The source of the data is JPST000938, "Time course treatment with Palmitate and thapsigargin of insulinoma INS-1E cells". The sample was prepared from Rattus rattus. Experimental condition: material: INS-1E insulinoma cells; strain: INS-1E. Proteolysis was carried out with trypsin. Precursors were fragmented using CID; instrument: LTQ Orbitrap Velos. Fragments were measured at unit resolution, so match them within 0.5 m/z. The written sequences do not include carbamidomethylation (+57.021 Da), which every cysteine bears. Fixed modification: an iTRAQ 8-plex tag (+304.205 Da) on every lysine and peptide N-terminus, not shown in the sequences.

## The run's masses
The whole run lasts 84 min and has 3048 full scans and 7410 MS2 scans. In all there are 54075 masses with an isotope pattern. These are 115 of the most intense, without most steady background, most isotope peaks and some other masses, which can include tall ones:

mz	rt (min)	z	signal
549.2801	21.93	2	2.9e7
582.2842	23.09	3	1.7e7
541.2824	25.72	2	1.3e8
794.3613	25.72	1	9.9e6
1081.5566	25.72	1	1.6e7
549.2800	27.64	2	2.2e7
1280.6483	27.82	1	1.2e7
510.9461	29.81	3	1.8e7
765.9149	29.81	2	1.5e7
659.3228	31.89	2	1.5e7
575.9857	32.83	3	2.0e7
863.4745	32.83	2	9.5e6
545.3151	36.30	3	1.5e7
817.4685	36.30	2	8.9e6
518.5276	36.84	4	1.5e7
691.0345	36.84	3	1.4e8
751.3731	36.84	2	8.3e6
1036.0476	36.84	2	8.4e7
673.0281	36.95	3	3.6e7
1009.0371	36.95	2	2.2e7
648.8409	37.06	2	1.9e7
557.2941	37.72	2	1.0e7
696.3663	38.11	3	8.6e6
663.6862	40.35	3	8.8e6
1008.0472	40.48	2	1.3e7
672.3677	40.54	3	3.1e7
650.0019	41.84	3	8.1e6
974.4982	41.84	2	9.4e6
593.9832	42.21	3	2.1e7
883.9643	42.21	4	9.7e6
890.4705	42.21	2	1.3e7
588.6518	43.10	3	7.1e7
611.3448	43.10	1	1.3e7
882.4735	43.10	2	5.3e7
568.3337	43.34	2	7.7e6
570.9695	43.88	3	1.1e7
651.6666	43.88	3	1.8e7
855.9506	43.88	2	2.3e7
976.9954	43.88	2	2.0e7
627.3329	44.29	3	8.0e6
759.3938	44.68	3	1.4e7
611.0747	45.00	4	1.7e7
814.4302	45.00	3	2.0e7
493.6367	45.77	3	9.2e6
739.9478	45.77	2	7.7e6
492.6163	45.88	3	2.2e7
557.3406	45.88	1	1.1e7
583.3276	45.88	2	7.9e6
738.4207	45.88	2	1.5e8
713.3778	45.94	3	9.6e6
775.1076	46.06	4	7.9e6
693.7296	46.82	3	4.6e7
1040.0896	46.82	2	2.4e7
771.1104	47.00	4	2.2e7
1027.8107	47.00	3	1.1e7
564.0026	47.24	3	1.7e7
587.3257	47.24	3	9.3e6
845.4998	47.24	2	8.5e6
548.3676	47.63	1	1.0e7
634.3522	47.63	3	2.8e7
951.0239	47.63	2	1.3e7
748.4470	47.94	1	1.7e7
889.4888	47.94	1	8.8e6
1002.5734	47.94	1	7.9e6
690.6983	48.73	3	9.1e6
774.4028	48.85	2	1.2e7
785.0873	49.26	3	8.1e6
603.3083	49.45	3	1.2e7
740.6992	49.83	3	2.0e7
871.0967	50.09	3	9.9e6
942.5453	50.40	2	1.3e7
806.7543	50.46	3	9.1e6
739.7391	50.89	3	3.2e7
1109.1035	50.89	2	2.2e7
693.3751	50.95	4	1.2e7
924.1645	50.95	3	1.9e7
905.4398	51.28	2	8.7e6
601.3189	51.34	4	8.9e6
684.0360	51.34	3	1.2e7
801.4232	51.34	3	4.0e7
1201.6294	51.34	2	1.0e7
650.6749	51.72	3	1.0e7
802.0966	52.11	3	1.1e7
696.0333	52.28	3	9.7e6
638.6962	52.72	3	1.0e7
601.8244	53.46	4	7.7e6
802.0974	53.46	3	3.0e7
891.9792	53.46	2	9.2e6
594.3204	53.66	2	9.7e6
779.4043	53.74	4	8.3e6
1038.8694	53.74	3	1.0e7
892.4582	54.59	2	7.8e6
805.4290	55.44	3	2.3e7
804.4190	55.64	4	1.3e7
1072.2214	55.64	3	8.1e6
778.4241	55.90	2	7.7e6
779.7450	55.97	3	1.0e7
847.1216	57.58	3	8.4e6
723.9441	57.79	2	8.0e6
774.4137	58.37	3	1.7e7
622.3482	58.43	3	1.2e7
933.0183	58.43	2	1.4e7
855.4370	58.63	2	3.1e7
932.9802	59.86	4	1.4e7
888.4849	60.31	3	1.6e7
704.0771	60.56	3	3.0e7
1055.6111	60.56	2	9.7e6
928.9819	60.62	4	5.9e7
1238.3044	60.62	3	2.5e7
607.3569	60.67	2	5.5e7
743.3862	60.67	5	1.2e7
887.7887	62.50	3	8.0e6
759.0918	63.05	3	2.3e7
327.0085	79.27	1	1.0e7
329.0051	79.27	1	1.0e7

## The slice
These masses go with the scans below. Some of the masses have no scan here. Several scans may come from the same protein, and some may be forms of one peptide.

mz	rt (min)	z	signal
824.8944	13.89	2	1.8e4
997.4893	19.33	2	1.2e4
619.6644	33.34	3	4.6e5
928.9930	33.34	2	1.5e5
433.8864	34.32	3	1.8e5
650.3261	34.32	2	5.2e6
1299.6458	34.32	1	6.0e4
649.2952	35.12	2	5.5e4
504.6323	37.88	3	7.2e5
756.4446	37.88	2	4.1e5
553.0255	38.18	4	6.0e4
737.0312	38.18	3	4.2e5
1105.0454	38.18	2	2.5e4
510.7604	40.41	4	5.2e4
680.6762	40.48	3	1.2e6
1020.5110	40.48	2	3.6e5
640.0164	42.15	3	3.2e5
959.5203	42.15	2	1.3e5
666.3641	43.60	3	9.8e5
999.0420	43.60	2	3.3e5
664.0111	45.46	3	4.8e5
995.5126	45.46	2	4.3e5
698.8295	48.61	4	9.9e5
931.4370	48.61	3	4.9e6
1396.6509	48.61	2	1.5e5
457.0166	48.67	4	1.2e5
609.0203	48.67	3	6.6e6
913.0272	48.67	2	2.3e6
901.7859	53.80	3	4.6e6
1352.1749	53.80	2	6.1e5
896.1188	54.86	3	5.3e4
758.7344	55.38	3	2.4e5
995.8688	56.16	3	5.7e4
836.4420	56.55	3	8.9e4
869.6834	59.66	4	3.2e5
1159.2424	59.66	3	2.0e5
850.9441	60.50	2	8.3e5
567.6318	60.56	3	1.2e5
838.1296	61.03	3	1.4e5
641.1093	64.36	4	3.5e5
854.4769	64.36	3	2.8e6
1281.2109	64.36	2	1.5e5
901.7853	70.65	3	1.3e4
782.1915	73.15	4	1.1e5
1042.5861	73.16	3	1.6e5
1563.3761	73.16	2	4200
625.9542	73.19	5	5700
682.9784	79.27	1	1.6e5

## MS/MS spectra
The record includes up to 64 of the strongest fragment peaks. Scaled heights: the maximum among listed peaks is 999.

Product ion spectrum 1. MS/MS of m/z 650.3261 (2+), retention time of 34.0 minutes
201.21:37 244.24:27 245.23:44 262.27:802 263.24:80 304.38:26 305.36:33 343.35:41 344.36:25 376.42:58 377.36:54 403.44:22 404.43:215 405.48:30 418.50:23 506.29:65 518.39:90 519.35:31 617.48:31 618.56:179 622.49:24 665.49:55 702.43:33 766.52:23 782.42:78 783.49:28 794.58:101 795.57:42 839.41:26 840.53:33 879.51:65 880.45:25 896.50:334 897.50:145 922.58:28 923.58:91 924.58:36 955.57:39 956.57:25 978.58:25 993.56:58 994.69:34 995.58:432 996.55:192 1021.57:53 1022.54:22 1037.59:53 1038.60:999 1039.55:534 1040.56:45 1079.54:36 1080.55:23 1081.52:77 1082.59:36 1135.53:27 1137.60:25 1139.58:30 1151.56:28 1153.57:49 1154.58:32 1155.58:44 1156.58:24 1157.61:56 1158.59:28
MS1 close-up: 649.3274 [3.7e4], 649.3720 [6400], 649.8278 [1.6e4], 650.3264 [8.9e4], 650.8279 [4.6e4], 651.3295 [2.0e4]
Peak annotations: [(262.27, "y2+ +SR"), (506.29, "y4+ +ED"), (782.42, "y6+ +FE"), (896.50, "y7+ +N"), (404.43, "b1+ +V"), (518.39, "b2+ +N"), (665.49, "b3+ +F"), (794.58, "b4+ +E"), (923.58, "b5+ +E"), (1038.60, "b6+ +D"), (244.24, "y2-H2O+"), (879.51, "y7-NH3+"), (1021.57, "b6-NH3+"), (376.42, "a1+"), (766.52, "a4+"), (405.48, "b1+ M+1"), (519.35, "b2+ M+1"), (783.49, "y6+ M+1"), (795.57, "b4+ M+1"), (880.45, "y7-NH3+ M+1"), (897.50, "y7+ M+1"), (924.58, "b5+ M+1"), (1022.54, "b6-NH3+ M+1"), (1039.55, "b6+ M+1")]
What it could be:
1) VNFEEDSR	secure, 99%

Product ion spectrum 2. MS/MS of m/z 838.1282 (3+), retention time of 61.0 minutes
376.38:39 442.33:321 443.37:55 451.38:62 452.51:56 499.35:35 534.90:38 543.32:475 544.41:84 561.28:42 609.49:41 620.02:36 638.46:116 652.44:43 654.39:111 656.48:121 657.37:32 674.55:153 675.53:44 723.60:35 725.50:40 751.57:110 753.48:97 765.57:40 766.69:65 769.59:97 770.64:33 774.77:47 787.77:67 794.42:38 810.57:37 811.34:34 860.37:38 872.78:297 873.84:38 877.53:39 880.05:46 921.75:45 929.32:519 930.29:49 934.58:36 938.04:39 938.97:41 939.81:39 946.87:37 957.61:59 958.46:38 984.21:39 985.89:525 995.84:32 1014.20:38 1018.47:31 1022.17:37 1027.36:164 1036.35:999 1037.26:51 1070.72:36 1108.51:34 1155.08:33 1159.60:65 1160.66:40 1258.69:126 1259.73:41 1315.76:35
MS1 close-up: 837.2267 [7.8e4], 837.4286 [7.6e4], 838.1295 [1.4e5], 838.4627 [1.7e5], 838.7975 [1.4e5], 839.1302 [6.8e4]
Peak annotations: [(442.33, "y4+"), (543.32, "y5+ +T"), (656.48, "y6+ +L"), (769.59, "y7+ +I"), (534.90, "y10++ +EGL"), (561.28, "b2+ +QQ"), (674.55, "b3+ +L"), (1159.60, "b7+"), (1258.69, "b8+ +V"), (1315.76, "b9+ +G"), (872.78, "b13++"), (929.32, "b14++ +I"), (985.89, "b15++ +L"), (1036.35, "b16++ +T"), (638.46, "y6-H2O+"), (751.57, "y7-H2O+"), (753.48, "b4-H2O+"), (1027.36, "b16-H2O++"), (443.37, "y4+ M+1"), (544.41, "y5+ M+1"), (675.53, "b3+ M+1"), (770.64, "y7+ M+1"), (1160.66, "b7+ M+1"), (1259.73, "b8+ M+1")]
What it could be:
1) QQLPDCIVGEEGLILTPLGR	secure, 99%

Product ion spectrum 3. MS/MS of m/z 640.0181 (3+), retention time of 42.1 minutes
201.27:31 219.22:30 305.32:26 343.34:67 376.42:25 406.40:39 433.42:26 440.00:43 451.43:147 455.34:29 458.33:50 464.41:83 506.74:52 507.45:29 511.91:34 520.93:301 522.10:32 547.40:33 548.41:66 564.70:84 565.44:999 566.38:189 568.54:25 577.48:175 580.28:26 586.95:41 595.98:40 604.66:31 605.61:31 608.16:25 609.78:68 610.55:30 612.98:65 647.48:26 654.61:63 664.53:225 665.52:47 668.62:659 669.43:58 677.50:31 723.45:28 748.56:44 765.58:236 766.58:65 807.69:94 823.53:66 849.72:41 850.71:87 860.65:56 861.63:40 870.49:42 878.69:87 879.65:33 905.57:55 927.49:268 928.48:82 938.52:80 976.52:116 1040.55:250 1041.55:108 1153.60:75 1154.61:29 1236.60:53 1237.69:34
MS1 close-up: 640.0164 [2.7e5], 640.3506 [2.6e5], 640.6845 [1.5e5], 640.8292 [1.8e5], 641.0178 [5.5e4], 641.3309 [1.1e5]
Peak annotations: [(451.43, "y1+ +K"), (565.44, "y2+ +N"), (664.53, "y3+ +V"), (765.58, "y4+ +T"), (878.69, "y5+ +L"), (440.00, "y5++"), (406.40, "b1+ +T"), (723.45, "b4+ +SDD"), (870.49, "b5+ +M[+15.9949]"), (927.49, "b6+ +G"), (464.41, "b6++"), (1040.55, "b7+ +L"), (520.93, "b7++"), (1153.60, "b8+ +L"), (577.48, "b8++"), (677.50, "b10++ +TV"), (433.42, "y1-H2O+"), (547.40, "y2-H2O+"), (548.41, "y2-NH3+"), (860.65, "y5-H2O+"), (668.62, "b10-H2O++"), (566.38, "y2+ M+1"), (665.52, "y3+ M+1"), (766.58, "y4+ M+1"), (879.65, "y5+ M+1"), (928.48, "b6+ M+1"), (1041.55, "b7+ M+1"), (1154.61, "b8+ M+1")]
What it could be:
1) TSDDM[+15.9949]GLLTVNK	secure, 99%

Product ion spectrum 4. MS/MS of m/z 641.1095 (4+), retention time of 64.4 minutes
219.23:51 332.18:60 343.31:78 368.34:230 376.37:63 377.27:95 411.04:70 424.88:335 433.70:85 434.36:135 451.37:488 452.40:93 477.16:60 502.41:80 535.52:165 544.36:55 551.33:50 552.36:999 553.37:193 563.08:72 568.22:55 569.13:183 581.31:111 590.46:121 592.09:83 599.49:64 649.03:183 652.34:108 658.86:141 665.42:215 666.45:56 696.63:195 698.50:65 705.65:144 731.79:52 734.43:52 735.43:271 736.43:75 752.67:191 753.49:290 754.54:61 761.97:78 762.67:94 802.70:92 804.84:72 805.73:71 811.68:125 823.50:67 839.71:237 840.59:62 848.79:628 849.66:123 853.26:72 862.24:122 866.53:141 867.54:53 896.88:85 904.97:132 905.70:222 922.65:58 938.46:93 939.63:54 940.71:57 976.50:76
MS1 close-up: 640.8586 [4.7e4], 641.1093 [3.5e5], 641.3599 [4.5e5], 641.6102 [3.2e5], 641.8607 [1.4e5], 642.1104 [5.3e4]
Peak annotations: [(451.37, "y1+ +K"), (552.36, "y2+ +T"), (665.42, "y3+ +L"), (752.67, "y4+ +S"), (940.71, "y6+ +TS"), (848.79, "y13++"), (904.97, "y14++ +I"), (434.36, "b1+ +E"), (581.31, "b2+ +M[+15.9949]"), (652.34, "b3+ +A"), (753.49, "b4+ +T"), (866.53, "b5+ +I"), (649.03, "b9++"), (705.65, "b10++ +I"), (761.97, "b11++ +I"), (811.68, "b12++ +V"), (862.24, "b13++ +T"), (922.65, "y6-H2O+"), (696.63, "b10-H2O++"), (802.70, "b12-H2O++"), (735.43, "b4-H2O+ or y4-NH3+"), (839.71, "y5+ or y13-H2O++"), (452.40, "y1+ M+1"), (666.45, "y3+ M+1"), (754.54, "b4+ M+1"), (867.54, "b5+ M+1")]
What it could be:
1) EM[+15.9949]ATISEDVIIVTSSLTK	secure, 99%

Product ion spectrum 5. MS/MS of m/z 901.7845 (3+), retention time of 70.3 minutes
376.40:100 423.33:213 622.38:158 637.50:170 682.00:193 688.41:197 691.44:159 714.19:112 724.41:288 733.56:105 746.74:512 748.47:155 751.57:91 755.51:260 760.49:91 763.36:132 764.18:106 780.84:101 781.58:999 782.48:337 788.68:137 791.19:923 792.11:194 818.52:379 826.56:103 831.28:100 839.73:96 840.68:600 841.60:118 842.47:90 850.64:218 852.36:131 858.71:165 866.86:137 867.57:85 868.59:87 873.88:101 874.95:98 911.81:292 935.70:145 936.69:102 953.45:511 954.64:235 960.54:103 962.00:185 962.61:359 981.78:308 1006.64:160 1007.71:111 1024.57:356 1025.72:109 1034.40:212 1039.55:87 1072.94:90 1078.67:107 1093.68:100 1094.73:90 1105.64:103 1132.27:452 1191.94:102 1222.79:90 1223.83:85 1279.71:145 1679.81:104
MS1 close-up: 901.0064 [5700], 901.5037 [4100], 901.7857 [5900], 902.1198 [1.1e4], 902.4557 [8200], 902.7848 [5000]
Peak annotations: [(423.33, "y3+ +TM[+15.9949]R"), (637.50, "y5+ +TI"), (724.41, "y6+ +S"), (781.58, "y7+ +G"), (953.45, "y9+ +AT"), (1024.57, "y10+ +A"), (376.40, "b1+ +A"), (622.38, "b3+ +FV"), (751.57, "b4+ +E"), (850.64, "b5+ +V"), (1093.68, "b7+ +NE"), (1222.79, "b8+ +E"), (1279.71, "b9+ +G"), (755.51, "b11++ +TE"), (791.19, "b12++ +A"), (1679.81, "b13+ +V"), (840.68, "b13++"), (911.81, "b15++ +AA"), (962.00, "b16++ +T"), (1034.40, "b18++ +GS"), (1191.94, "b21++ +TIT"), (1006.64, "y10-H2O+"), (733.56, "b4-H2O+"), (746.74, "b11-H2O++"), (981.78, "b17-H2O++"), (1132.27, "b20-H2O++"), (782.48, "y7+ M+1"), (954.64, "y9+ M+1"), (1007.71, "y10-H2O+ M+1"), (1025.72, "y10+ M+1"), (1223.83, "b8+ M+1")]
What it could be:
1) AFVEVNEEGTEAVAATGSTITM[+15.9949]R	secure, 98%

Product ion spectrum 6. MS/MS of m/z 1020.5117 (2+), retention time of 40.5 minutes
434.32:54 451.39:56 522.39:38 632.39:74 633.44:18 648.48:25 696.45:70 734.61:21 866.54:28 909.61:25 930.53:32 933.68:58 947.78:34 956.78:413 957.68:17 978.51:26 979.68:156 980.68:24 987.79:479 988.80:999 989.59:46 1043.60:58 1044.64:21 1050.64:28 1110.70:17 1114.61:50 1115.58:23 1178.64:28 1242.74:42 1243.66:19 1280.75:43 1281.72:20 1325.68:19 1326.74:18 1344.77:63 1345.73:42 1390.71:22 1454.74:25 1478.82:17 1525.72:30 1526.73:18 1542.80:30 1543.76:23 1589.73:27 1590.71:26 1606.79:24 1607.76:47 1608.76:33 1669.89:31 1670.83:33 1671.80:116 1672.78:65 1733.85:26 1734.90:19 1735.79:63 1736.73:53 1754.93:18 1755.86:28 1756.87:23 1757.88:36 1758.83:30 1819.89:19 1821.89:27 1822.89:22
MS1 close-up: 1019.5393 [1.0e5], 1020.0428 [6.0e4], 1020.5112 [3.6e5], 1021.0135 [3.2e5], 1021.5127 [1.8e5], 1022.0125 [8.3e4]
Peak annotations: [(451.39, "y1+ +K"), (522.39, "y2+ +A"), (1110.70, "y7+"), (1344.77, "y9+ +SF"), (1606.79, "y11+ +M[+15.9949]D"), (696.45, "b3+ +EM[+15.9949]D"), (930.53, "b5+ +SF"), (1043.60, "b6+ +L"), (1114.61, "b7+ +A"), (1242.74, "b8+ +Q"), (1589.73, "b11+ +M[+15.9949]EA"), (909.61, "y5-NH3+"), (979.68, "y6-H2O+"), (980.68, "y6-H2O+ M+1"), (1044.64, "b6+ M+1"), (1115.58, "b7+ M+1"), (1243.66, "b8+ M+1"), (1345.73, "y9+ M+1"), (1590.71, "b11+ M+1")]
What it could be:
1) EM[+15.9949]DSFLAQM[+15.9949]EAK	probable, 90%

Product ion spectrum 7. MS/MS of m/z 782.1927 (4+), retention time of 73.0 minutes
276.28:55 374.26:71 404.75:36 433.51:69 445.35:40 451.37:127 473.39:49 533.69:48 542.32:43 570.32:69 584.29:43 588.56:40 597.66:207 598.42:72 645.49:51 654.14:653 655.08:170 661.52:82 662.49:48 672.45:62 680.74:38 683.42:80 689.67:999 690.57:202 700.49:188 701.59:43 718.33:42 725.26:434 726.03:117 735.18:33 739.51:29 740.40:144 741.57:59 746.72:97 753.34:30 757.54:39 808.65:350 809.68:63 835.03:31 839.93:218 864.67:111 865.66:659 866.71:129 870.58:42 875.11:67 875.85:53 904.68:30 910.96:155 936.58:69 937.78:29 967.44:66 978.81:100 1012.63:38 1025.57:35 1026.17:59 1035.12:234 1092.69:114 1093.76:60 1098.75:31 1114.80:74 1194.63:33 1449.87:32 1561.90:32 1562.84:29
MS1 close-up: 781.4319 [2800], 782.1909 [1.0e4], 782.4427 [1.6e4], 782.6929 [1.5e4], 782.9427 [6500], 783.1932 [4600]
Peak annotations: [(451.37, "y1+ +K"), (808.65, "y4+ +PLF"), (865.66, "y5+ +G"), (978.81, "y6+ +L"), (1092.69, "y7+ +N"), (839.93, "y12++"), (875.11, "y13++ +A"), (910.96, "y14++ +A"), (967.44, "y15++ +L"), (661.52, "b3+ +QDI"), (936.58, "b5+ +FQ"), (597.66, "b7++ +EQ"), (654.14, "b8++ +L"), (689.67, "b9++ +A"), (725.26, "b10++ +A"), (1561.90, "b11+ +I"), (1449.87, "y10-H2O+"), (809.68, "y4+ M+1"), (866.71, "y5+ M+1"), (1093.76, "y7+ M+1"), (1562.84, "b11+ M+1")]
What it could be:
1) QDIFQEQLAAIPEFVNLGPLFK	secure, 99%

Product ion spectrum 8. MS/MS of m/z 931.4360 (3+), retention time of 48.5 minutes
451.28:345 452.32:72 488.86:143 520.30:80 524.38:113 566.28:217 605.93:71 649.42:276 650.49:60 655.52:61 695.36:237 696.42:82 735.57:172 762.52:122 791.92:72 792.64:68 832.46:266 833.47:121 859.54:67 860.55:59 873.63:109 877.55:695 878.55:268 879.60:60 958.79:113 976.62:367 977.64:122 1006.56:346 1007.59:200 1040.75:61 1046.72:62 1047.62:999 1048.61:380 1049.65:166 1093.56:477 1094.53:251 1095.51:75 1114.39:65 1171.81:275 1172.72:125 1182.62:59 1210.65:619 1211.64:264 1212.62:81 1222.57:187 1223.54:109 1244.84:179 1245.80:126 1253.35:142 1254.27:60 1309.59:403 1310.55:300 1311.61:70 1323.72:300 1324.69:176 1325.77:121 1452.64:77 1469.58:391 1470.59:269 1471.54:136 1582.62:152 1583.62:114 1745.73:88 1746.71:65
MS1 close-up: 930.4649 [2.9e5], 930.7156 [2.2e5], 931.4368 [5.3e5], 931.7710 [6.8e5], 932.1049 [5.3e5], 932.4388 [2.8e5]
Peak annotations: [(451.28, "y3+ +YIR"), (566.28, "y4+ +D"), (695.36, "y5+ +E"), (832.46, "y6+ +H"), (1006.56, "y8+ +SS"), (1093.56, "y9+ +S"), (1222.57, "y10+ +E"), (655.52, "y11++ +S"), (1469.58, "y12+ +C"), (735.57, "y12++"), (1582.62, "y13+ +I"), (791.92, "y13++"), (1745.73, "y14+ +Y"), (873.63, "y14++"), (958.79, "y16++ +VA"), (520.30, "b2+ +SQ"), (649.42, "b3+ +E"), (762.52, "b4+ +I"), (877.55, "b5+ +D"), (976.62, "b6+ +V"), (488.86, "b6++"), (1047.62, "b7+ +A"), (1210.65, "b8+ +Y"), (1323.72, "b9+ +I"), (1114.39, "b17++"), (1171.81, "b18++ +D"), (1253.35, "b19++ +Y"), (1452.64, "y12-NH3+"), (859.54, "b5-H2O+"), (1040.75, "b16-H2O++"), (1182.62, "a8+"), (1309.59, "y11+ or b20++"), (452.32, "y3+ M+1"), (650.49, "b3+ M+1"), (696.42, "y5+ M+1"), (833.47, "y6+ M+1"), (878.55, "b5+ M+1"), (977.64, "b6+ M+1"), (1007.59, "y8+ M+1"), (1048.61, "b7+ M+1"), (1094.53, "y9+ M+1"), (1211.64, "b8+ M+1"), (1223.54, "y10+ M+1"), (1324.69, "b9+ M+1"), (1470.59, "y12+ M+1"), (1583.62, "y13+ M+1"), (1746.71, "y14+ M+1")]
What it could be:
1) SQEIDVAYICSESSSHEDYIR	secure, 99%

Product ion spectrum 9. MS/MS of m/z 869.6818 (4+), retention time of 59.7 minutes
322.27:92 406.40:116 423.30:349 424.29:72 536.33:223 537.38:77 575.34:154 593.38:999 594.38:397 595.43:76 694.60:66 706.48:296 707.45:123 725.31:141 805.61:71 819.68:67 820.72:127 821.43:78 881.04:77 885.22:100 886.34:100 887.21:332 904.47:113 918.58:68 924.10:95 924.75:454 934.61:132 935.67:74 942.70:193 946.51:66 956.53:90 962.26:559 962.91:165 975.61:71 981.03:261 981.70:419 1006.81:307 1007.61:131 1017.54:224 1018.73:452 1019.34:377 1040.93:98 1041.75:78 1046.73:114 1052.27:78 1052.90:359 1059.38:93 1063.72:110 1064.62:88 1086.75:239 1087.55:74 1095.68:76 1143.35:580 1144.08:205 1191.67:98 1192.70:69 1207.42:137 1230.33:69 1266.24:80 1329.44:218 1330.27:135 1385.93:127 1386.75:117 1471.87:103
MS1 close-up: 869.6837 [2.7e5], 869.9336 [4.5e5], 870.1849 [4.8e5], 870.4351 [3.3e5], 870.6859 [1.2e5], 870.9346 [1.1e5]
Peak annotations: [(322.27, "y2+ +FR"), (423.30, "y3+ +T"), (536.33, "y4+ +L"), (593.38, "y5+ +G"), (706.48, "y6+ +L"), (819.68, "y7+ +L"), (934.61, "y8+ +D"), (1063.72, "y9+ +E"), (1191.67, "y10+ +Q"), (918.58, "y16++"), (1230.33, "y21++"), (962.91, "y25+++"), (406.40, "b1+ +T"), (904.47, "b6+"), (1017.54, "b7+ +L"), (885.22, "b14++"), (942.70, "b15++ +D"), (1006.81, "b16++ +Q"), (1086.75, "b17++ +C"), (1143.35, "b18++ +I"), (1207.42, "b19++ +Q"), (1329.44, "b21++ +ED"), (1385.93, "b22++ +L"), (575.34, "y5-H2O+"), (820.72, "y21+++ or b12++"), (424.29, "y3+ M+1"), (537.38, "y4+ M+1"), (594.38, "y5+ M+1"), (707.45, "y6+ M+1"), (935.67, "y8+ M+1"), (1064.62, "y9+ M+1"), (1192.70, "y10+ M+1")]
What it could be:
1) TPSQEGLPLEHM[+15.9949]AGDQCIQEDLLGLTFR	secure, 99%

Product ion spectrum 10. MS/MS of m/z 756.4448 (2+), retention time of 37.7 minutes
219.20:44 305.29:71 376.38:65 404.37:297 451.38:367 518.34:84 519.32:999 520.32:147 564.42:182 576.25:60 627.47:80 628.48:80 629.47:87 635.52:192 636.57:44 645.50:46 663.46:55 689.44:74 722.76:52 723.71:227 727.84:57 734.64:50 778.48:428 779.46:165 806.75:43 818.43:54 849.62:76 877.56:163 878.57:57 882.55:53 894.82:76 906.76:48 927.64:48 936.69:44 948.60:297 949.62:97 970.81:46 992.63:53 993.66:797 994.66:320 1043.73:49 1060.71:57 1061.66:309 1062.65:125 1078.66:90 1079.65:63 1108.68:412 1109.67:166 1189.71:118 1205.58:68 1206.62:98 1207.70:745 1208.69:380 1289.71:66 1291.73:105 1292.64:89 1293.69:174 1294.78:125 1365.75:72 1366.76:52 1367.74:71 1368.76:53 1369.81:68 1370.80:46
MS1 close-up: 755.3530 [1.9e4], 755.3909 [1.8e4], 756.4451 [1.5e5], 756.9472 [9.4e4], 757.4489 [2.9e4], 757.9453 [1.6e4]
Peak annotations: [(451.38, "y1+ +K"), (564.42, "y2+ +L"), (635.52, "y3+ +A"), (734.64, "y4+ +V"), (849.62, "y5+ +D"), (936.69, "y6+ +S"), (993.66, "y7+ +G"), (1108.68, "y8+ +D"), (404.37, "b1+ +V"), (519.32, "b2+ +D"), (663.46, "b4+ +GS"), (778.48, "b5+ +D"), (877.56, "b6+ +V"), (948.60, "b7+ +A"), (1061.66, "b8+ +L"), (645.50, "b4-H2O+"), (1043.73, "b8-H2O+"), (376.38, "a1+"), (520.32, "b2+ M+1"), (636.57, "y3+ M+1"), (779.46, "b5+ M+1"), (878.57, "b6+ M+1"), (949.62, "b7+ M+1"), (994.66, "y7+ M+1"), (1062.65, "b8+ M+1"), (1109.67, "y8+ M+1")]
What it could be:
1) VDGSDVALK	secure, 99%

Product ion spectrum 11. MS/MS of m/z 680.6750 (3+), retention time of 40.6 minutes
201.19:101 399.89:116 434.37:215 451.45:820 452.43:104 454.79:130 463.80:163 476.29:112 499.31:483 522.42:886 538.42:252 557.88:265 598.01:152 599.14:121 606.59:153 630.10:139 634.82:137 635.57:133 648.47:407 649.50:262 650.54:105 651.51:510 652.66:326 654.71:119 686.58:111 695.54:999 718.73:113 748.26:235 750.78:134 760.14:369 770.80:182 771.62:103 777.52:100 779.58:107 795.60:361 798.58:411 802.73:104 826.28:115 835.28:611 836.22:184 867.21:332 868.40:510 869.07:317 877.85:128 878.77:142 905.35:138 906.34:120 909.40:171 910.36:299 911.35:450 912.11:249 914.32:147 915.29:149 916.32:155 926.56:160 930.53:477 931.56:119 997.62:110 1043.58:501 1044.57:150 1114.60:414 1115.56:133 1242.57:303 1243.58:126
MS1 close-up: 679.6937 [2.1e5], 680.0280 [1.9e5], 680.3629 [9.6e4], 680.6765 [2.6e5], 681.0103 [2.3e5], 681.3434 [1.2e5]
Same neutral mass as scan 6, in a different charge state and at about the same time. Recurring here: that scan's b5+, b6+, b7+, b8+, y1+ and y2+.
Peak annotations: [(451.45, "y1+ +K"), (522.42, "y2+ +A"), (651.51, "y3+ +E"), (798.58, "y4+ +M[+15.9949]"), (399.89, "y4++"), (926.56, "y5+ +Q"), (463.80, "y5++"), (997.62, "y6+ +A"), (499.31, "y6++"), (434.37, "b1+ +E"), (930.53, "b5+"), (1043.58, "b6+ +L"), (1114.60, "b7+ +A"), (557.88, "b7++"), (1242.57, "b8+ +Q"), (695.54, "b9++ +M[+15.9949]"), (760.14, "b10++ +E"), (795.60, "b11++ +A"), (686.58, "b9-H2O++"), (452.43, "y1+ M+1"), (931.56, "b5+ M+1"), (1044.57, "b6+ M+1"), (1115.56, "b7+ M+1"), (1243.58, "b8+ M+1")]
What it could be:
1) EM[+15.9949]DSFLAQM[+15.9949]EAK	secure, 99%

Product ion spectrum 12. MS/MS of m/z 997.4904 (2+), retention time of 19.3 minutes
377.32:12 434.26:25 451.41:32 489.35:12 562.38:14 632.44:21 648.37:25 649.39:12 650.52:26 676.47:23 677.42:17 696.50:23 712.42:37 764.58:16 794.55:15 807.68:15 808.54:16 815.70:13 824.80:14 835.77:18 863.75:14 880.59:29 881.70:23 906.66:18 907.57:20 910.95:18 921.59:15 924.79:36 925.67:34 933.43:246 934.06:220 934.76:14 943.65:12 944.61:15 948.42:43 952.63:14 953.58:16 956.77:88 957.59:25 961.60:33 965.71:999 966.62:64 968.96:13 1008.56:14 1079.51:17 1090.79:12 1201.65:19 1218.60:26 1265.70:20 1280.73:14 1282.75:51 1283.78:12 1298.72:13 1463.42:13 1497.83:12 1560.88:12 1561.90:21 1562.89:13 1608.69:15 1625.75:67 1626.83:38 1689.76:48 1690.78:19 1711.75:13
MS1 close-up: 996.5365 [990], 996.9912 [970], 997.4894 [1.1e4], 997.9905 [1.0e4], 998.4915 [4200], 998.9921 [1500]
Peak annotations: [(451.41, "y1+ +K"), (650.52, "y3+ +AQ"), (434.26, "b1+ +E"), (696.50, "b3+ +M[+15.9949]D"), (632.44, "y3-H2O+")]
What it could be:
1) EM[+15.9949]DQTM[+31.9898]AANAQK	uncertain, 40%

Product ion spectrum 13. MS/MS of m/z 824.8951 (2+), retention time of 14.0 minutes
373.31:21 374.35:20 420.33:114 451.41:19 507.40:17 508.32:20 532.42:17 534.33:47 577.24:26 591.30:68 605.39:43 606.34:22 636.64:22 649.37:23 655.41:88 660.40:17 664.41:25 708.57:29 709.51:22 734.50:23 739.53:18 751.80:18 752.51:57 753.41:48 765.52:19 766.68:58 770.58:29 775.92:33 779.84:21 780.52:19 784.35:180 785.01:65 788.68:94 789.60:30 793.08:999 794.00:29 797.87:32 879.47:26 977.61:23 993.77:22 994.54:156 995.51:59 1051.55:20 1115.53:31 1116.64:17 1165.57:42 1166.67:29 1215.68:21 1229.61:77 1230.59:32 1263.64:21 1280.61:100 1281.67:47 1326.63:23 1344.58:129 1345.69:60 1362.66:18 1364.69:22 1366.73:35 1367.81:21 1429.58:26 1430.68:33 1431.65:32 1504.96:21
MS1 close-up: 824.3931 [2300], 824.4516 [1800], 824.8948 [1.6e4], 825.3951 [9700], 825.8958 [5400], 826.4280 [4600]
Peak annotations: [(451.41, "y1+ +K"), (508.32, "y2+ +G"), (655.41, "y3+ +M[+15.9949]"), (770.58, "y4+ +D"), (1115.53, "y7+ +ACN"), (1229.61, "y8+ +N"), (420.33, "b1+ +D"), (534.33, "b2+ +N"), (605.39, "b3+ +A"), (879.47, "b5+ +CN"), (994.54, "b6+ +D"), (752.51, "y4-H2O+"), (606.34, "b3+ M+1"), (995.51, "b6+ M+1"), (1116.64, "y7+ M+1"), (1230.59, "y8+ M+1")]
What it could be:
1) DNACNDM[+15.9949]GK	secure, 99%

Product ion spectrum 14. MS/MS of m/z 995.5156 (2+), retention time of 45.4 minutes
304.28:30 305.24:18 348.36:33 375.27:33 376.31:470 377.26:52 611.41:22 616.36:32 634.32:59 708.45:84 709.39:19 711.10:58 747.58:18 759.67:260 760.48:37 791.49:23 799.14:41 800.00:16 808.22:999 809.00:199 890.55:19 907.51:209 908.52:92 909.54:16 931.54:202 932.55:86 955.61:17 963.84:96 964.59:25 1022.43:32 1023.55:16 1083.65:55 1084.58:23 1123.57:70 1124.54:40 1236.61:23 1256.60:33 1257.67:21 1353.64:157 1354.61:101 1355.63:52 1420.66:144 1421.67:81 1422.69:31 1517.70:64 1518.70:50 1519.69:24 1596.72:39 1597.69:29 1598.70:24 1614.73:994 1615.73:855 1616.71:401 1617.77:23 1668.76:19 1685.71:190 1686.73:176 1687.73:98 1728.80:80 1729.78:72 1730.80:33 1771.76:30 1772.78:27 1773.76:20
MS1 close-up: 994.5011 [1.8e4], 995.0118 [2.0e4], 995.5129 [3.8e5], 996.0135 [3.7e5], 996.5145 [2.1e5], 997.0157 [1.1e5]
Peak annotations: [(634.32, "y6+"), (907.51, "y8+ +CI"), (1022.43, "y9+ +D"), (1123.57, "y10+ +T"), (1236.61, "y11+ +L"), (1420.66, "y13+ +PS"), (711.10, "y13++"), (1517.70, "y14+ +P"), (759.67, "y14++"), (1614.73, "y15+ +P"), (808.22, "y15++"), (376.31, "b1+ +A"), (1083.65, "b8+"), (1728.80, "b14+"), (616.36, "y6-H2O+"), (1596.72, "y15-H2O+"), (348.36, "a1+"), (908.52, "y8+ M+1"), (1023.55, "y9+ M+1"), (1084.58, "b8+ M+1"), (1124.54, "y10+ M+1"), (1421.67, "y13+ M+1"), (1518.70, "y14+ M+1"), (1615.73, "y15+ M+1"), (1729.78, "b14+ M+1")]
What it could be:
1) APPPSLTDCIGTVDSR	secure, 99%

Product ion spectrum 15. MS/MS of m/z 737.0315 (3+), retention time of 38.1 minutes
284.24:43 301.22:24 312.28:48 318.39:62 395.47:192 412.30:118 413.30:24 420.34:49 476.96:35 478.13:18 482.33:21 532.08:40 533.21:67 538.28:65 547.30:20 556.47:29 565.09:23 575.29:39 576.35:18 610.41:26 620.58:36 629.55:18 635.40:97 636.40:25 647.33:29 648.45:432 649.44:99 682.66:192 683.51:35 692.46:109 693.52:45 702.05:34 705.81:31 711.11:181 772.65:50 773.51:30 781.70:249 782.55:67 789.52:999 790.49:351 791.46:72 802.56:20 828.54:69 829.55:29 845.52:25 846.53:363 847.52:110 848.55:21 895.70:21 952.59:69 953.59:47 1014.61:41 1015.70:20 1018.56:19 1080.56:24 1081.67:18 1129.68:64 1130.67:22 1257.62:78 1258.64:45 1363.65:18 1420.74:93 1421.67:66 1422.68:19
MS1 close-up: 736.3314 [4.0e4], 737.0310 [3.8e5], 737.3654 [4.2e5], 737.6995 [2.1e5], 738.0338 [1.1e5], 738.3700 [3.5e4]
Peak annotations: [(312.28, "y2+ +HR"), (538.28, "y4+ +PE"), (635.40, "y5+ +P"), (692.46, "y6+ +G"), (789.52, "y7+ +P"), (395.47, "y7++"), (952.59, "y8+ +Y"), (476.96, "y8++"), (1080.56, "y9+ +Q"), (1363.65, "y12+ +PAD"), (682.66, "y12++"), (781.70, "y14++ +PT"), (895.70, "y16++ +LD"), (420.34, "b1+ +D"), (648.45, "b3+ +LD"), (846.53, "b5+ +PT"), (1014.61, "b7+ +PA"), (1129.68, "b8+ +D"), (1257.62, "b9+ +Q"), (1420.74, "b10+ +Y"), (711.11, "b10++"), (828.54, "b5-H2O+"), (556.47, "b8-H2O++"), (702.05, "b10-H2O++"), (636.40, "y5+ M+1"), (649.44, "b3+ M+1"), (693.52, "y6+ M+1"), (790.49, "y7+ M+1"), (829.55, "b5-H2O+ M+1"), (847.52, "b5+ M+1"), (953.59, "y8+ M+1"), (1015.70, "b7+ M+1"), (1081.67, "y9+ M+1"), (1130.67, "b8+ M+1"), (1258.64, "b9+ M+1"), (1421.67, "b10+ M+1")]
What it could be:
1) DLDPTPADQYPGPPEHR	secure, 99%

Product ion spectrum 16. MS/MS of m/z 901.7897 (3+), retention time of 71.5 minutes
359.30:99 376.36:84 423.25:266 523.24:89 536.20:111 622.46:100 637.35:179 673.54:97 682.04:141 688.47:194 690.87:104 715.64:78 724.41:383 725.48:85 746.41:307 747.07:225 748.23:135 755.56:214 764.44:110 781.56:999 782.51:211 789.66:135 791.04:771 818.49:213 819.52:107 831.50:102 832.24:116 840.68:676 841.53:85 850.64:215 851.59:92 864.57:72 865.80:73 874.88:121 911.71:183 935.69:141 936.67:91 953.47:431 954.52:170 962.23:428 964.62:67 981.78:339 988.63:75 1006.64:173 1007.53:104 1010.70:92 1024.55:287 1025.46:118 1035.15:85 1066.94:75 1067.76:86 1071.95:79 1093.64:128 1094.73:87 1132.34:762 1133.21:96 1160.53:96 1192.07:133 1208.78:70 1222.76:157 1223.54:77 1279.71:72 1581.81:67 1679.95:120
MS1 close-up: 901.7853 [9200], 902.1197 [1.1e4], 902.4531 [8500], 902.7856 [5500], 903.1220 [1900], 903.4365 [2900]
Same precursor as scan 5. Recurring here: that scan's b16++, b21++, y3+, y5+, y6+, y7+, y9+ and y10+.
Peak annotations: [(423.25, "y3+ +TM[+15.9949]R"), (536.20, "y4+ +I"), (637.35, "y5+ +T"), (724.41, "y6+ +S"), (781.56, "y7+ +G"), (953.47, "y9+ +AT"), (1024.55, "y10+ +A"), (376.36, "b1+ +A"), (523.24, "b2+ +F"), (622.46, "b3+ +V"), (850.64, "b5+ +EV"), (964.62, "b6+ +N"), (1093.64, "b7+ +E"), (1222.76, "b8+ +E"), (1279.71, "b9+ +G"), (690.87, "b10++ +T"), (755.56, "b11++ +E"), (791.04, "b12++ +A"), (1679.95, "b13+ +V"), (840.68, "b13++"), (911.71, "b15++ +AA"), (962.23, "b16++ +T"), (1192.07, "b21++"), (764.44, "y7-NH3+"), (864.57, "y8-H2O+"), (1006.64, "y10-H2O+"), (746.41, "b11-H2O++"), (831.50, "b13-H2O++"), (981.78, "b17-H2O++"), (1132.34, "b20-H2O++"), (725.48, "y6+ M+1"), (782.51, "y7+ M+1"), (851.59, "b5+ M+1"), (954.52, "y9+ M+1"), (1025.46, "y10+ M+1"), (1094.73, "b7+ M+1")]
What it could be:
1) AFVEVNEEGTEAVAATGSTITM[+15.9949]R	probable, 90%

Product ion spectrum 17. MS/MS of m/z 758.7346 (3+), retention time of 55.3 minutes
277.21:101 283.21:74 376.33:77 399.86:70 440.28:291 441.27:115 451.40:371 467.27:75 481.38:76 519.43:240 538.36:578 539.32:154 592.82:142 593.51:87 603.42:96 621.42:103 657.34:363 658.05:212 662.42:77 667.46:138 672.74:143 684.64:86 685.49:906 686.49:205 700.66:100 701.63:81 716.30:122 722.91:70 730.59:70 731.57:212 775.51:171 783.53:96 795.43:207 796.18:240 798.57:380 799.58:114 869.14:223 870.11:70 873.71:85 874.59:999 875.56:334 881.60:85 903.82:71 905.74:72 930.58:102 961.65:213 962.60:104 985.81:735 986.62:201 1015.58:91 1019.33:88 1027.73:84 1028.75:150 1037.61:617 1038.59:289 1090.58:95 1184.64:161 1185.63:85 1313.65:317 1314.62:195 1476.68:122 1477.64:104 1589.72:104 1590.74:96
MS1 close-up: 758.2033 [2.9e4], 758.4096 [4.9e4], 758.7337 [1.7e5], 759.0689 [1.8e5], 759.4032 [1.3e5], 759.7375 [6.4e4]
Peak annotations: [(451.40, "y1+ +K"), (538.36, "y2+ +S"), (685.49, "y3+ +M[+15.9949]"), (798.57, "y4+ +I"), (399.86, "y4++"), (961.65, "y5+ +Y"), (481.38, "y5++"), (1090.58, "y6+ +E"), (376.33, "b1+ +A"), (662.42, "b4+ +N[+0.9840]GN"), (775.51, "b5+ +L"), (874.59, "b6+ +V"), (1037.61, "b7+ +Y"), (519.43, "b7++"), (1184.64, "b8+ +F"), (592.82, "b8++"), (1313.65, "b9+ +E"), (657.34, "b9++"), (1476.68, "b10+ +Y"), (795.43, "b11++ +I"), (869.14, "b12++ +M[+15.9949]"), (667.46, "y3-H2O+"), (539.32, "y2+ M+1"), (686.49, "y3+ M+1"), (799.58, "y4+ M+1"), (875.56, "b6+ M+1"), (962.60, "y5+ M+1"), (1038.59, "b7+ M+1"), (1185.63, "b8+ M+1"), (1314.62, "b9+ M+1"), (1477.64, "b10+ M+1")]
What it could be:
1) AN[+0.9840]GNLVYFEYIM[+15.9949]SK	favoured, 75%
2) ANGN[+0.9840]LVYFEYIM[+15.9949]SK	outside chance, 20%
The peaks do not settle the modification site.

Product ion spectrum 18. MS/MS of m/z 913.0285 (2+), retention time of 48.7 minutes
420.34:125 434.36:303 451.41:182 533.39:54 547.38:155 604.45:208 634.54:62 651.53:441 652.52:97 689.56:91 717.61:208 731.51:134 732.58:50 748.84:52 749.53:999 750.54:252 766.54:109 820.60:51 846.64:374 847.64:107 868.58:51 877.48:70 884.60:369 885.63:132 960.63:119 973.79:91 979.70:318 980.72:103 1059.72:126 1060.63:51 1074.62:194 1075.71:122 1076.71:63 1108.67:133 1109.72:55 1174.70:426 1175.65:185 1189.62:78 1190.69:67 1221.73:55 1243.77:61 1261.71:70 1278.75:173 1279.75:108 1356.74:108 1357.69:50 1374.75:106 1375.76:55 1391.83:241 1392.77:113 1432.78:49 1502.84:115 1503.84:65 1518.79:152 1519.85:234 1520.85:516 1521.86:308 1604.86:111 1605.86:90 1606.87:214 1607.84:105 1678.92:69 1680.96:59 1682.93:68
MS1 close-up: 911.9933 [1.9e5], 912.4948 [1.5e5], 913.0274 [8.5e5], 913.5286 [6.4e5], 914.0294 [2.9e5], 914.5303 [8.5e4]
Peak annotations: [(451.41, "y1+ +K"), (651.53, "y3+ +SL"), (766.54, "y4+ +D"), (979.70, "y7+ +GGV"), (1108.67, "y8+ +E"), (1221.73, "y9+ +L"), (1278.75, "y10+ +G"), (1391.83, "y11+ +L"), (434.36, "b1+ +E"), (547.38, "b2+ +L"), (604.45, "b3+ +G"), (717.61, "b4+ +L"), (846.64, "b5+ +E"), (960.63, "b7+ +GG"), (1059.72, "b8+ +V"), (1174.70, "b9+ +D"), (1261.71, "b10+ +S"), (1374.75, "b11+ +L"), (634.54, "y3-NH3+"), (749.53, "y4-NH3+"), (1243.77, "b10-H2O+"), (1356.74, "b11-H2O+"), (689.56, "a4+"), (652.52, "y3+ M+1"), (750.54, "y4-NH3+ M+1"), (980.72, "y7+ M+1"), (1060.63, "b8+ M+1"), (1109.72, "y8+ M+1"), (1175.65, "b9+ M+1"), (1279.75, "y10+ M+1"), (1357.69, "b11-H2O+ M+1"), (1375.76, "b11+ M+1"), (1392.77, "y11+ M+1")]
What it could be:
1) ELGLEGGVDSLK	secure, 99%

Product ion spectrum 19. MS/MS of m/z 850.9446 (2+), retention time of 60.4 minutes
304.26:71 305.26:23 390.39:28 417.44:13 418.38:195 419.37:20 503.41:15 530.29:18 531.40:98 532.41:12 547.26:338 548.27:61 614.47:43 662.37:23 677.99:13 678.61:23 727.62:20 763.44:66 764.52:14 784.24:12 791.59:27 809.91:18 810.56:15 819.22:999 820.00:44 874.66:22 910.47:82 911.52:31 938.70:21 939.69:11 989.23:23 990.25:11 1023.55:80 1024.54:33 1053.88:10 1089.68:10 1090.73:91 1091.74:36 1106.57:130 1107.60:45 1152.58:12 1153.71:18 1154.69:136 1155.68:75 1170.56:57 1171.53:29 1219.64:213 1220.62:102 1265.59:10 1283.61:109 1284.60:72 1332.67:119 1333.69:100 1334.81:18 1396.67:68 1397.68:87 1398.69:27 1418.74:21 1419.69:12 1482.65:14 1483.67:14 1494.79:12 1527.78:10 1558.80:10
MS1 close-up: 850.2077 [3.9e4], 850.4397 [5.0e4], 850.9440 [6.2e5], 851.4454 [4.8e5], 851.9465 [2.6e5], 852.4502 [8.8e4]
Peak annotations: [(304.26, "y2+ +ER"), (547.26, "y5+ +GGE"), (662.37, "y6+ +D"), (763.44, "y7+ +T"), (910.47, "y8+ +F"), (1023.55, "y9+ +L"), (1170.56, "y10+ +M[+15.9949]"), (1283.61, "y11+ +I"), (418.38, "b1+ +I"), (531.40, "b2+ +I"), (678.61, "b3+ +M[+15.9949]"), (791.59, "b4+ +L"), (938.70, "b5+ +F"), (1154.69, "b7+ +TD"), (1397.68, "b10+ +GGE"), (1152.58, "y10-H2O+"), (390.39, "a1+"), (503.41, "a2+"), (419.37, "b1+ M+1"), (532.41, "b2+ M+1"), (548.27, "y5+ M+1"), (764.52, "y7+ M+1"), (911.52, "y8+ M+1"), (939.69, "b5+ M+1"), (1024.54, "y9+ M+1"), (1155.68, "b7+ M+1"), (1171.53, "y10+ M+1"), (1284.60, "y11+ M+1"), (1398.69, "b10+ M+1")]
What it could be:
1) IIM[+15.9949]LFTDGGEER	secure, 99%

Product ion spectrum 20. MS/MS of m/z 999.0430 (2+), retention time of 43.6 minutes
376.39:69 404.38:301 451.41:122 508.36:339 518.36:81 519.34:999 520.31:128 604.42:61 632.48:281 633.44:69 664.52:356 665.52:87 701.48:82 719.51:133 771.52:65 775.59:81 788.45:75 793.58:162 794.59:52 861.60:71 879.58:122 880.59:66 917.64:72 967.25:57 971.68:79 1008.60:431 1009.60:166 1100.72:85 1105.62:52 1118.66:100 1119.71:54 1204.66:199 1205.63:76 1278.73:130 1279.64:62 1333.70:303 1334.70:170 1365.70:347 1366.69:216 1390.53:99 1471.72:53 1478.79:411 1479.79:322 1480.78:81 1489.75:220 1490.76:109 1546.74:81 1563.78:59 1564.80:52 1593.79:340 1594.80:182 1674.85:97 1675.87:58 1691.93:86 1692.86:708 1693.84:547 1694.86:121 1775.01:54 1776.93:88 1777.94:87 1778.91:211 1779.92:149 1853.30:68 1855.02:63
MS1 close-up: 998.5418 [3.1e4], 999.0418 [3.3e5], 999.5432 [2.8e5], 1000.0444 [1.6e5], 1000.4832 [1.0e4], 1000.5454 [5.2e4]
Peak annotations: [(451.41, "y1+ +K"), (508.36, "y2+ +G"), (664.52, "y4+ +GV"), (793.58, "y5+ +E"), (1118.66, "y8+ +EPV"), (1278.73, "y9+ +C"), (1365.70, "y10+ +S"), (1478.79, "y11+ +I"), (1593.79, "y12+ +D"), (404.38, "b1+ +V"), (519.34, "b2+ +D"), (632.48, "b3+ +I"), (719.51, "b4+ +S"), (879.58, "b5+ +C"), (1008.60, "b6+ +E"), (1105.62, "b7+ +P"), (1204.66, "b8+ +V"), (1333.70, "b9+ +E"), (1489.75, "b11+ +GV"), (1546.74, "b12+ +G"), (775.59, "y5-H2O+"), (971.68, "y7-H2O+"), (1100.72, "y8-H2O+"), (788.45, "y12-H2O++"), (701.48, "b4-H2O+"), (861.60, "b5-H2O+"), (1471.72, "b11-H2O+"), (376.39, "a1+"), (604.42, "a3+"), (520.31, "b2+ M+1"), (633.44, "b3+ M+1"), (665.52, "y4+ M+1"), (794.59, "y5+ M+1"), (880.59, "b5+ M+1"), (1009.60, "b6+ M+1"), (1119.71, "y8+ M+1"), (1205.63, "b8+ M+1"), (1279.64, "y9+ M+1"), (1334.70, "b9+ M+1"), (1366.69, "y10+ M+1"), (1479.79, "y11+ M+1"), (1490.76, "b11+ M+1"), (1594.80, "y12+ M+1")]
What it could be:
1) VDISCEPVEGVGK	secure, 99%

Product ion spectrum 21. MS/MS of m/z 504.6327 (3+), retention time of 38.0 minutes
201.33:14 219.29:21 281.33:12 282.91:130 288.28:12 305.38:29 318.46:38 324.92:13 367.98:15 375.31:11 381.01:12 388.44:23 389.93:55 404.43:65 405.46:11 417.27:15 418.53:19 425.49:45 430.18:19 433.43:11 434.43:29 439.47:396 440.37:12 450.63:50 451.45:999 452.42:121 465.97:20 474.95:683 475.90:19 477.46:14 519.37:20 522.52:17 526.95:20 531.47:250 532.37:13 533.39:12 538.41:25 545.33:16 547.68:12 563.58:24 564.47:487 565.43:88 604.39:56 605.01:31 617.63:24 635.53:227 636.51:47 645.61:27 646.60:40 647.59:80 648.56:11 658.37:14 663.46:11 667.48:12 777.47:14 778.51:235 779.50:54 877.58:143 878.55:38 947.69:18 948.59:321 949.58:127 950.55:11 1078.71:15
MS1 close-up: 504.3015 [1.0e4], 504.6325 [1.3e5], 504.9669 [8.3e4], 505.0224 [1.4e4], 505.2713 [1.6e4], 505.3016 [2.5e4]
Same neutral mass as scan 10, in a different charge state and at about the same time. The peaks in common include that scan's b1+, b4+, b5+, b6+, b7+, y1+, y2+ and y3+.
Peak annotations: [(451.45, "y1+ +K"), (564.47, "y2+ +L"), (282.91, "y2++"), (635.53, "y3+ +A"), (318.46, "y3++"), (425.49, "y5++ +DV"), (404.43, "b1+ +V"), (663.46, "b4+ +DGS"), (778.51, "b5+ +D"), (389.93, "b5++"), (877.58, "b6+ +V"), (439.47, "b6++"), (948.59, "b7+ +A"), (474.95, "b7++"), (531.47, "b8++ +L"), (434.43, "y1-NH3+"), (617.63, "y3-H2O+"), (465.97, "b7-H2O++"), (405.46, "b1+ M+1"), (452.42, "y1+ M+1"), (565.43, "y2+ M+1"), (636.51, "y3+ M+1"), (779.50, "b5+ M+1"), (878.55, "b6+ M+1"), (949.58, "b7+ M+1")]
What it could be:
1) VDGSDVALK	secure, 99%

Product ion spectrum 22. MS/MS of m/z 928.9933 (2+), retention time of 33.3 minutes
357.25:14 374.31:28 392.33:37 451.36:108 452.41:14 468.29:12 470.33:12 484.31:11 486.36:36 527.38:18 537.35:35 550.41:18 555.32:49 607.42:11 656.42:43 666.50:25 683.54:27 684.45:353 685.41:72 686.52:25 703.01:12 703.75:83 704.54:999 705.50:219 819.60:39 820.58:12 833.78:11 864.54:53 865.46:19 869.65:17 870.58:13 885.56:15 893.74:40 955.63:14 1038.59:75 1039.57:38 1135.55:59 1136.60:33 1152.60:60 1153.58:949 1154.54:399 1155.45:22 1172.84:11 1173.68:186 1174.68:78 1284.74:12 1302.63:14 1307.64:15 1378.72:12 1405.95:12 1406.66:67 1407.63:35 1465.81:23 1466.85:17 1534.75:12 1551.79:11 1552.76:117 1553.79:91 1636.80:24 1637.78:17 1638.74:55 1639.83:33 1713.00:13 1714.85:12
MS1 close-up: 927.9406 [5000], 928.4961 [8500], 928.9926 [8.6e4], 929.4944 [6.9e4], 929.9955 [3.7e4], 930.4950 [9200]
Peak annotations: [(451.36, "y1+ +K"), (550.41, "y2+ +V"), (607.42, "y3+ +G"), (704.54, "y4+ +P"), (819.60, "y5+ +D"), (1173.68, "y8+ +PQE"), (1465.81, "y10+ +YE"), (392.33, "b1+ +S"), (555.32, "b2+ +Y"), (684.45, "b3+ +E"), (1038.59, "b6+ +PQE"), (1153.58, "b7+ +D"), (1307.64, "b9+ +PG"), (1406.66, "b10+ +V"), (537.35, "b2-H2O+"), (666.50, "b3-H2O+"), (1135.55, "b7-H2O+"), (527.38, "a2+"), (656.42, "a3+"), (452.41, "y1+ M+1"), (685.41, "b3+ M+1"), (705.50, "y4+ M+1"), (820.58, "y5+ M+1"), (1039.57, "b6+ M+1"), (1154.54, "b7+ M+1"), (1174.68, "y8+ M+1"), (1407.63, "b10+ M+1"), (1466.85, "y10+ M+1")]
What it could be:
1) SYEPQEDPGVK	secure, 99%

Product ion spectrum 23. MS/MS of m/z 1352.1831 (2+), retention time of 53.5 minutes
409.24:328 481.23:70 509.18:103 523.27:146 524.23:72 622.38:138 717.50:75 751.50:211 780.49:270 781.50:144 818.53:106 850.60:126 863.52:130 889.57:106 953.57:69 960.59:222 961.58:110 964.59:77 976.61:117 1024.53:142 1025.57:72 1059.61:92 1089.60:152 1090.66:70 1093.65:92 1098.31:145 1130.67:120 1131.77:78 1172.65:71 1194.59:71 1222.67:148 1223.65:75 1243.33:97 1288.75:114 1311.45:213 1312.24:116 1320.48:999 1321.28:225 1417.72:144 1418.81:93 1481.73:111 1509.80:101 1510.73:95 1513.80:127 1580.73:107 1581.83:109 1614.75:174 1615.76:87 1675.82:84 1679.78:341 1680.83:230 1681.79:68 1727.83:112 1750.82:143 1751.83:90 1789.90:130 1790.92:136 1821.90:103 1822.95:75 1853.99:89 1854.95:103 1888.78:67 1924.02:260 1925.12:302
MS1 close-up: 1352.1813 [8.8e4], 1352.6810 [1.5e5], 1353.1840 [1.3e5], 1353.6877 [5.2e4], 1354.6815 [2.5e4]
Same neutral mass as scan 16, at another charge, but 18 min earlier. Recurring here: scan 16's b3+, b5+, b6+, b7+, b8+, b13+, y9+ and y10+.
Peak annotations: [(953.57, "y9+"), (1024.53, "y10+ +A"), (1481.73, "y15+"), (1853.99, "y18+ +NEE"), (523.27, "b2+ +AF"), (622.38, "b3+ +V"), (751.50, "b4+ +E"), (850.60, "b5+ +V"), (964.59, "b6+ +N"), (1093.65, "b7+ +E"), (1222.67, "b8+ +E"), (1509.80, "b11+ +GTE"), (1580.73, "b12+ +A"), (1679.78, "b13+ +V"), (1750.82, "b14+ +A"), (1821.90, "b15+ +A"), (1025.57, "y10+ M+1"), (1223.65, "b8+ M+1"), (1510.73, "b11+ M+1"), (1581.83, "b12+ M+1"), (1680.83, "b13+ M+1"), (1751.83, "b14+ M+1"), (1822.95, "b15+ M+1"), (1854.95, "y18+ M+1")]
What it could be:
1) AFVEVNEEGTEAVAATGSTITM[+15.9949]R	probable, 90%

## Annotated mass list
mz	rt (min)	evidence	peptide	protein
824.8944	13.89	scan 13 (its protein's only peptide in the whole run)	DNACNDM[+15.9949]GK	Grcc10 (rests on one peptide)
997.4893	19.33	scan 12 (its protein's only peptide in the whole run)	EM[+15.9949]DQTM[+31.9898]AANAQK (only a guess)	Cmpk1, if the peptide is right (rests on one peptide)
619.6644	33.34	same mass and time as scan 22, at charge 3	SYEPQEDPGVK	Taldo1
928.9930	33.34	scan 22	SYEPQEDPGVK	Taldo1
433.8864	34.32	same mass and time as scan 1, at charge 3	VNFEEDSR	Sec31a
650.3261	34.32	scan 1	VNFEEDSR	Sec31a
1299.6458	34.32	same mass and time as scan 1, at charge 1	VNFEEDSR	Sec31a
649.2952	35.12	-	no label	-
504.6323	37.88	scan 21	VDGSDVALK	Sec31a
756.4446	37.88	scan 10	VDGSDVALK	Sec31a
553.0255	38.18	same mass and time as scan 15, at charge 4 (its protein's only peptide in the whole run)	DLDPTPADQYPGPPEHR	Shroom2 (rests on one peptide)
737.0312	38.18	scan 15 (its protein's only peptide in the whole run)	DLDPTPADQYPGPPEHR	Shroom2 (rests on one peptide)
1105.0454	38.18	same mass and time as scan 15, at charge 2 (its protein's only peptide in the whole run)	DLDPTPADQYPGPPEHR	Shroom2 (rests on one peptide)
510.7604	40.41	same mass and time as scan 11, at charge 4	EM[+15.9949]DSFLAQM[+15.9949]EAK	Dnajc9
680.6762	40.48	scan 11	EM[+15.9949]DSFLAQM[+15.9949]EAK	Dnajc9
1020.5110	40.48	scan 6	EM[+15.9949]DSFLAQM[+15.9949]EAK	Dnajc9
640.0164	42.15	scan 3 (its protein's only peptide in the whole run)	TSDDM[+15.9949]GLLTVNK	Ephx2 (rests on one peptide)
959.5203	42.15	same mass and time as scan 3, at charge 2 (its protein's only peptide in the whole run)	TSDDM[+15.9949]GLLTVNK	Ephx2 (rests on one peptide)
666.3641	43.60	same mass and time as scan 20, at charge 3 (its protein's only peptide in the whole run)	VDISCEPVEGVGK	Tp53bp1 (rests on one peptide)
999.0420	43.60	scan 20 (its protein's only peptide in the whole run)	VDISCEPVEGVGK	Tp53bp1 (rests on one peptide)
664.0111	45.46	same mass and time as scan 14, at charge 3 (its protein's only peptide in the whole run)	APPPSLTDCIGTVDSR	Chmp5 (rests on one peptide)
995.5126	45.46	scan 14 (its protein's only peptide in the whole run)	APPPSLTDCIGTVDSR	Chmp5 (rests on one peptide)
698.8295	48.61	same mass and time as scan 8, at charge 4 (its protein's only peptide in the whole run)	SQEIDVAYICSESSSHEDYIR	Blvra (rests on one peptide)
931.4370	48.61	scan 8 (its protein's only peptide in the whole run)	SQEIDVAYICSESSSHEDYIR	Blvra (rests on one peptide)
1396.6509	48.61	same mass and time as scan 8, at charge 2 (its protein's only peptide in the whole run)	SQEIDVAYICSESSSHEDYIR	Blvra (rests on one peptide)
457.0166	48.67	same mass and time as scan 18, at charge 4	ELGLEGGVDSLK	Dnajc9
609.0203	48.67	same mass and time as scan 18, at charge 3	ELGLEGGVDSLK	Dnajc9
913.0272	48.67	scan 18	ELGLEGGVDSLK	Dnajc9
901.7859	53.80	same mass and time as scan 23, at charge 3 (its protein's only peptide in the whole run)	AFVEVNEEGTEAVAATGSTITM[+15.9949]R	Serpinb6a (rests on one peptide)
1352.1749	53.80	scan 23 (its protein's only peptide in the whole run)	AFVEVNEEGTEAVAATGSTITM[+15.9949]R	Serpinb6a (rests on one peptide)
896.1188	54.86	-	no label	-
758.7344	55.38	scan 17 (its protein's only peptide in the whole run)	AN[+0.9840]GNLVYFEYIM[+15.9949]SK (site uncertain)	P4ha1 (rests on one peptide)
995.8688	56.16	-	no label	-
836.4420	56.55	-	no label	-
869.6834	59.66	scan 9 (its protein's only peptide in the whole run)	TPSQEGLPLEHM[+15.9949]AGDQCIQEDLLGLTFR	Trmt2a (rests on one peptide)
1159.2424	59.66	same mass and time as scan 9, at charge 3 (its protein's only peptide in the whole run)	TPSQEGLPLEHM[+15.9949]AGDQCIQEDLLGLTFR	Trmt2a (rests on one peptide)
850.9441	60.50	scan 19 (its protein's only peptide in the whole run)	IIM[+15.9949]LFTDGGEER	Cacna2d1 (rests on one peptide)
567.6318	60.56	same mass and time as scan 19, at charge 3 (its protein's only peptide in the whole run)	IIM[+15.9949]LFTDGGEER	Cacna2d1 (rests on one peptide)
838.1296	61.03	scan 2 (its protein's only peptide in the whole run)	QQLPDCIVGEEGLILTPLGR	Smpd4 (rests on one peptide)
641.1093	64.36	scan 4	EM[+15.9949]ATISEDVIIVTSSLTK	Copg2
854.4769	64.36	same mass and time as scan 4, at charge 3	EM[+15.9949]ATISEDVIIVTSSLTK	Copg2
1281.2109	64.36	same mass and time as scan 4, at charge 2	EM[+15.9949]ATISEDVIIVTSSLTK	Copg2
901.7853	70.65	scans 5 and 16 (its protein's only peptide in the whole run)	AFVEVNEEGTEAVAATGSTITM[+15.9949]R	Serpinb6a (rests on one peptide)
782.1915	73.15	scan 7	QDIFQEQLAAIPEFVNLGPLFK	Copg2
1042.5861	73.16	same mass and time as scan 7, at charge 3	QDIFQEQLAAIPEFVNLGPLFK	Copg2
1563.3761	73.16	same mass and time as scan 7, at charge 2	QDIFQEQLAAIPEFVNLGPLFK	Copg2
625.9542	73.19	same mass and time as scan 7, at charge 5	QDIFQEQLAAIPEFVNLGPLFK	Copg2
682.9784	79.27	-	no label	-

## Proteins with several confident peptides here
- Scans 1, 10 and 21: 2 peptides of Protein transport protein Sec31A (Sec31a, Q9Z2Q1, Rattus norvegicus). These scans cover residues 478-485 and 510-518 of its 1249 residues.
- Scans 4 and 7: 2 peptides of Coatomer subunit gamma-2 (Copg2, D4ABY2, Rattus norvegicus). These scans cover residues 94-111 and 607-628 of its 715 residues.
- Scans 6, 11 and 18: 2 peptides of DnaJ heat shock protein family (Hsp40) member C9 (Dnajc9, F7FIQ4, Rattus norvegicus). These scans cover residues 231-242 and 255-266 of its 284 residues.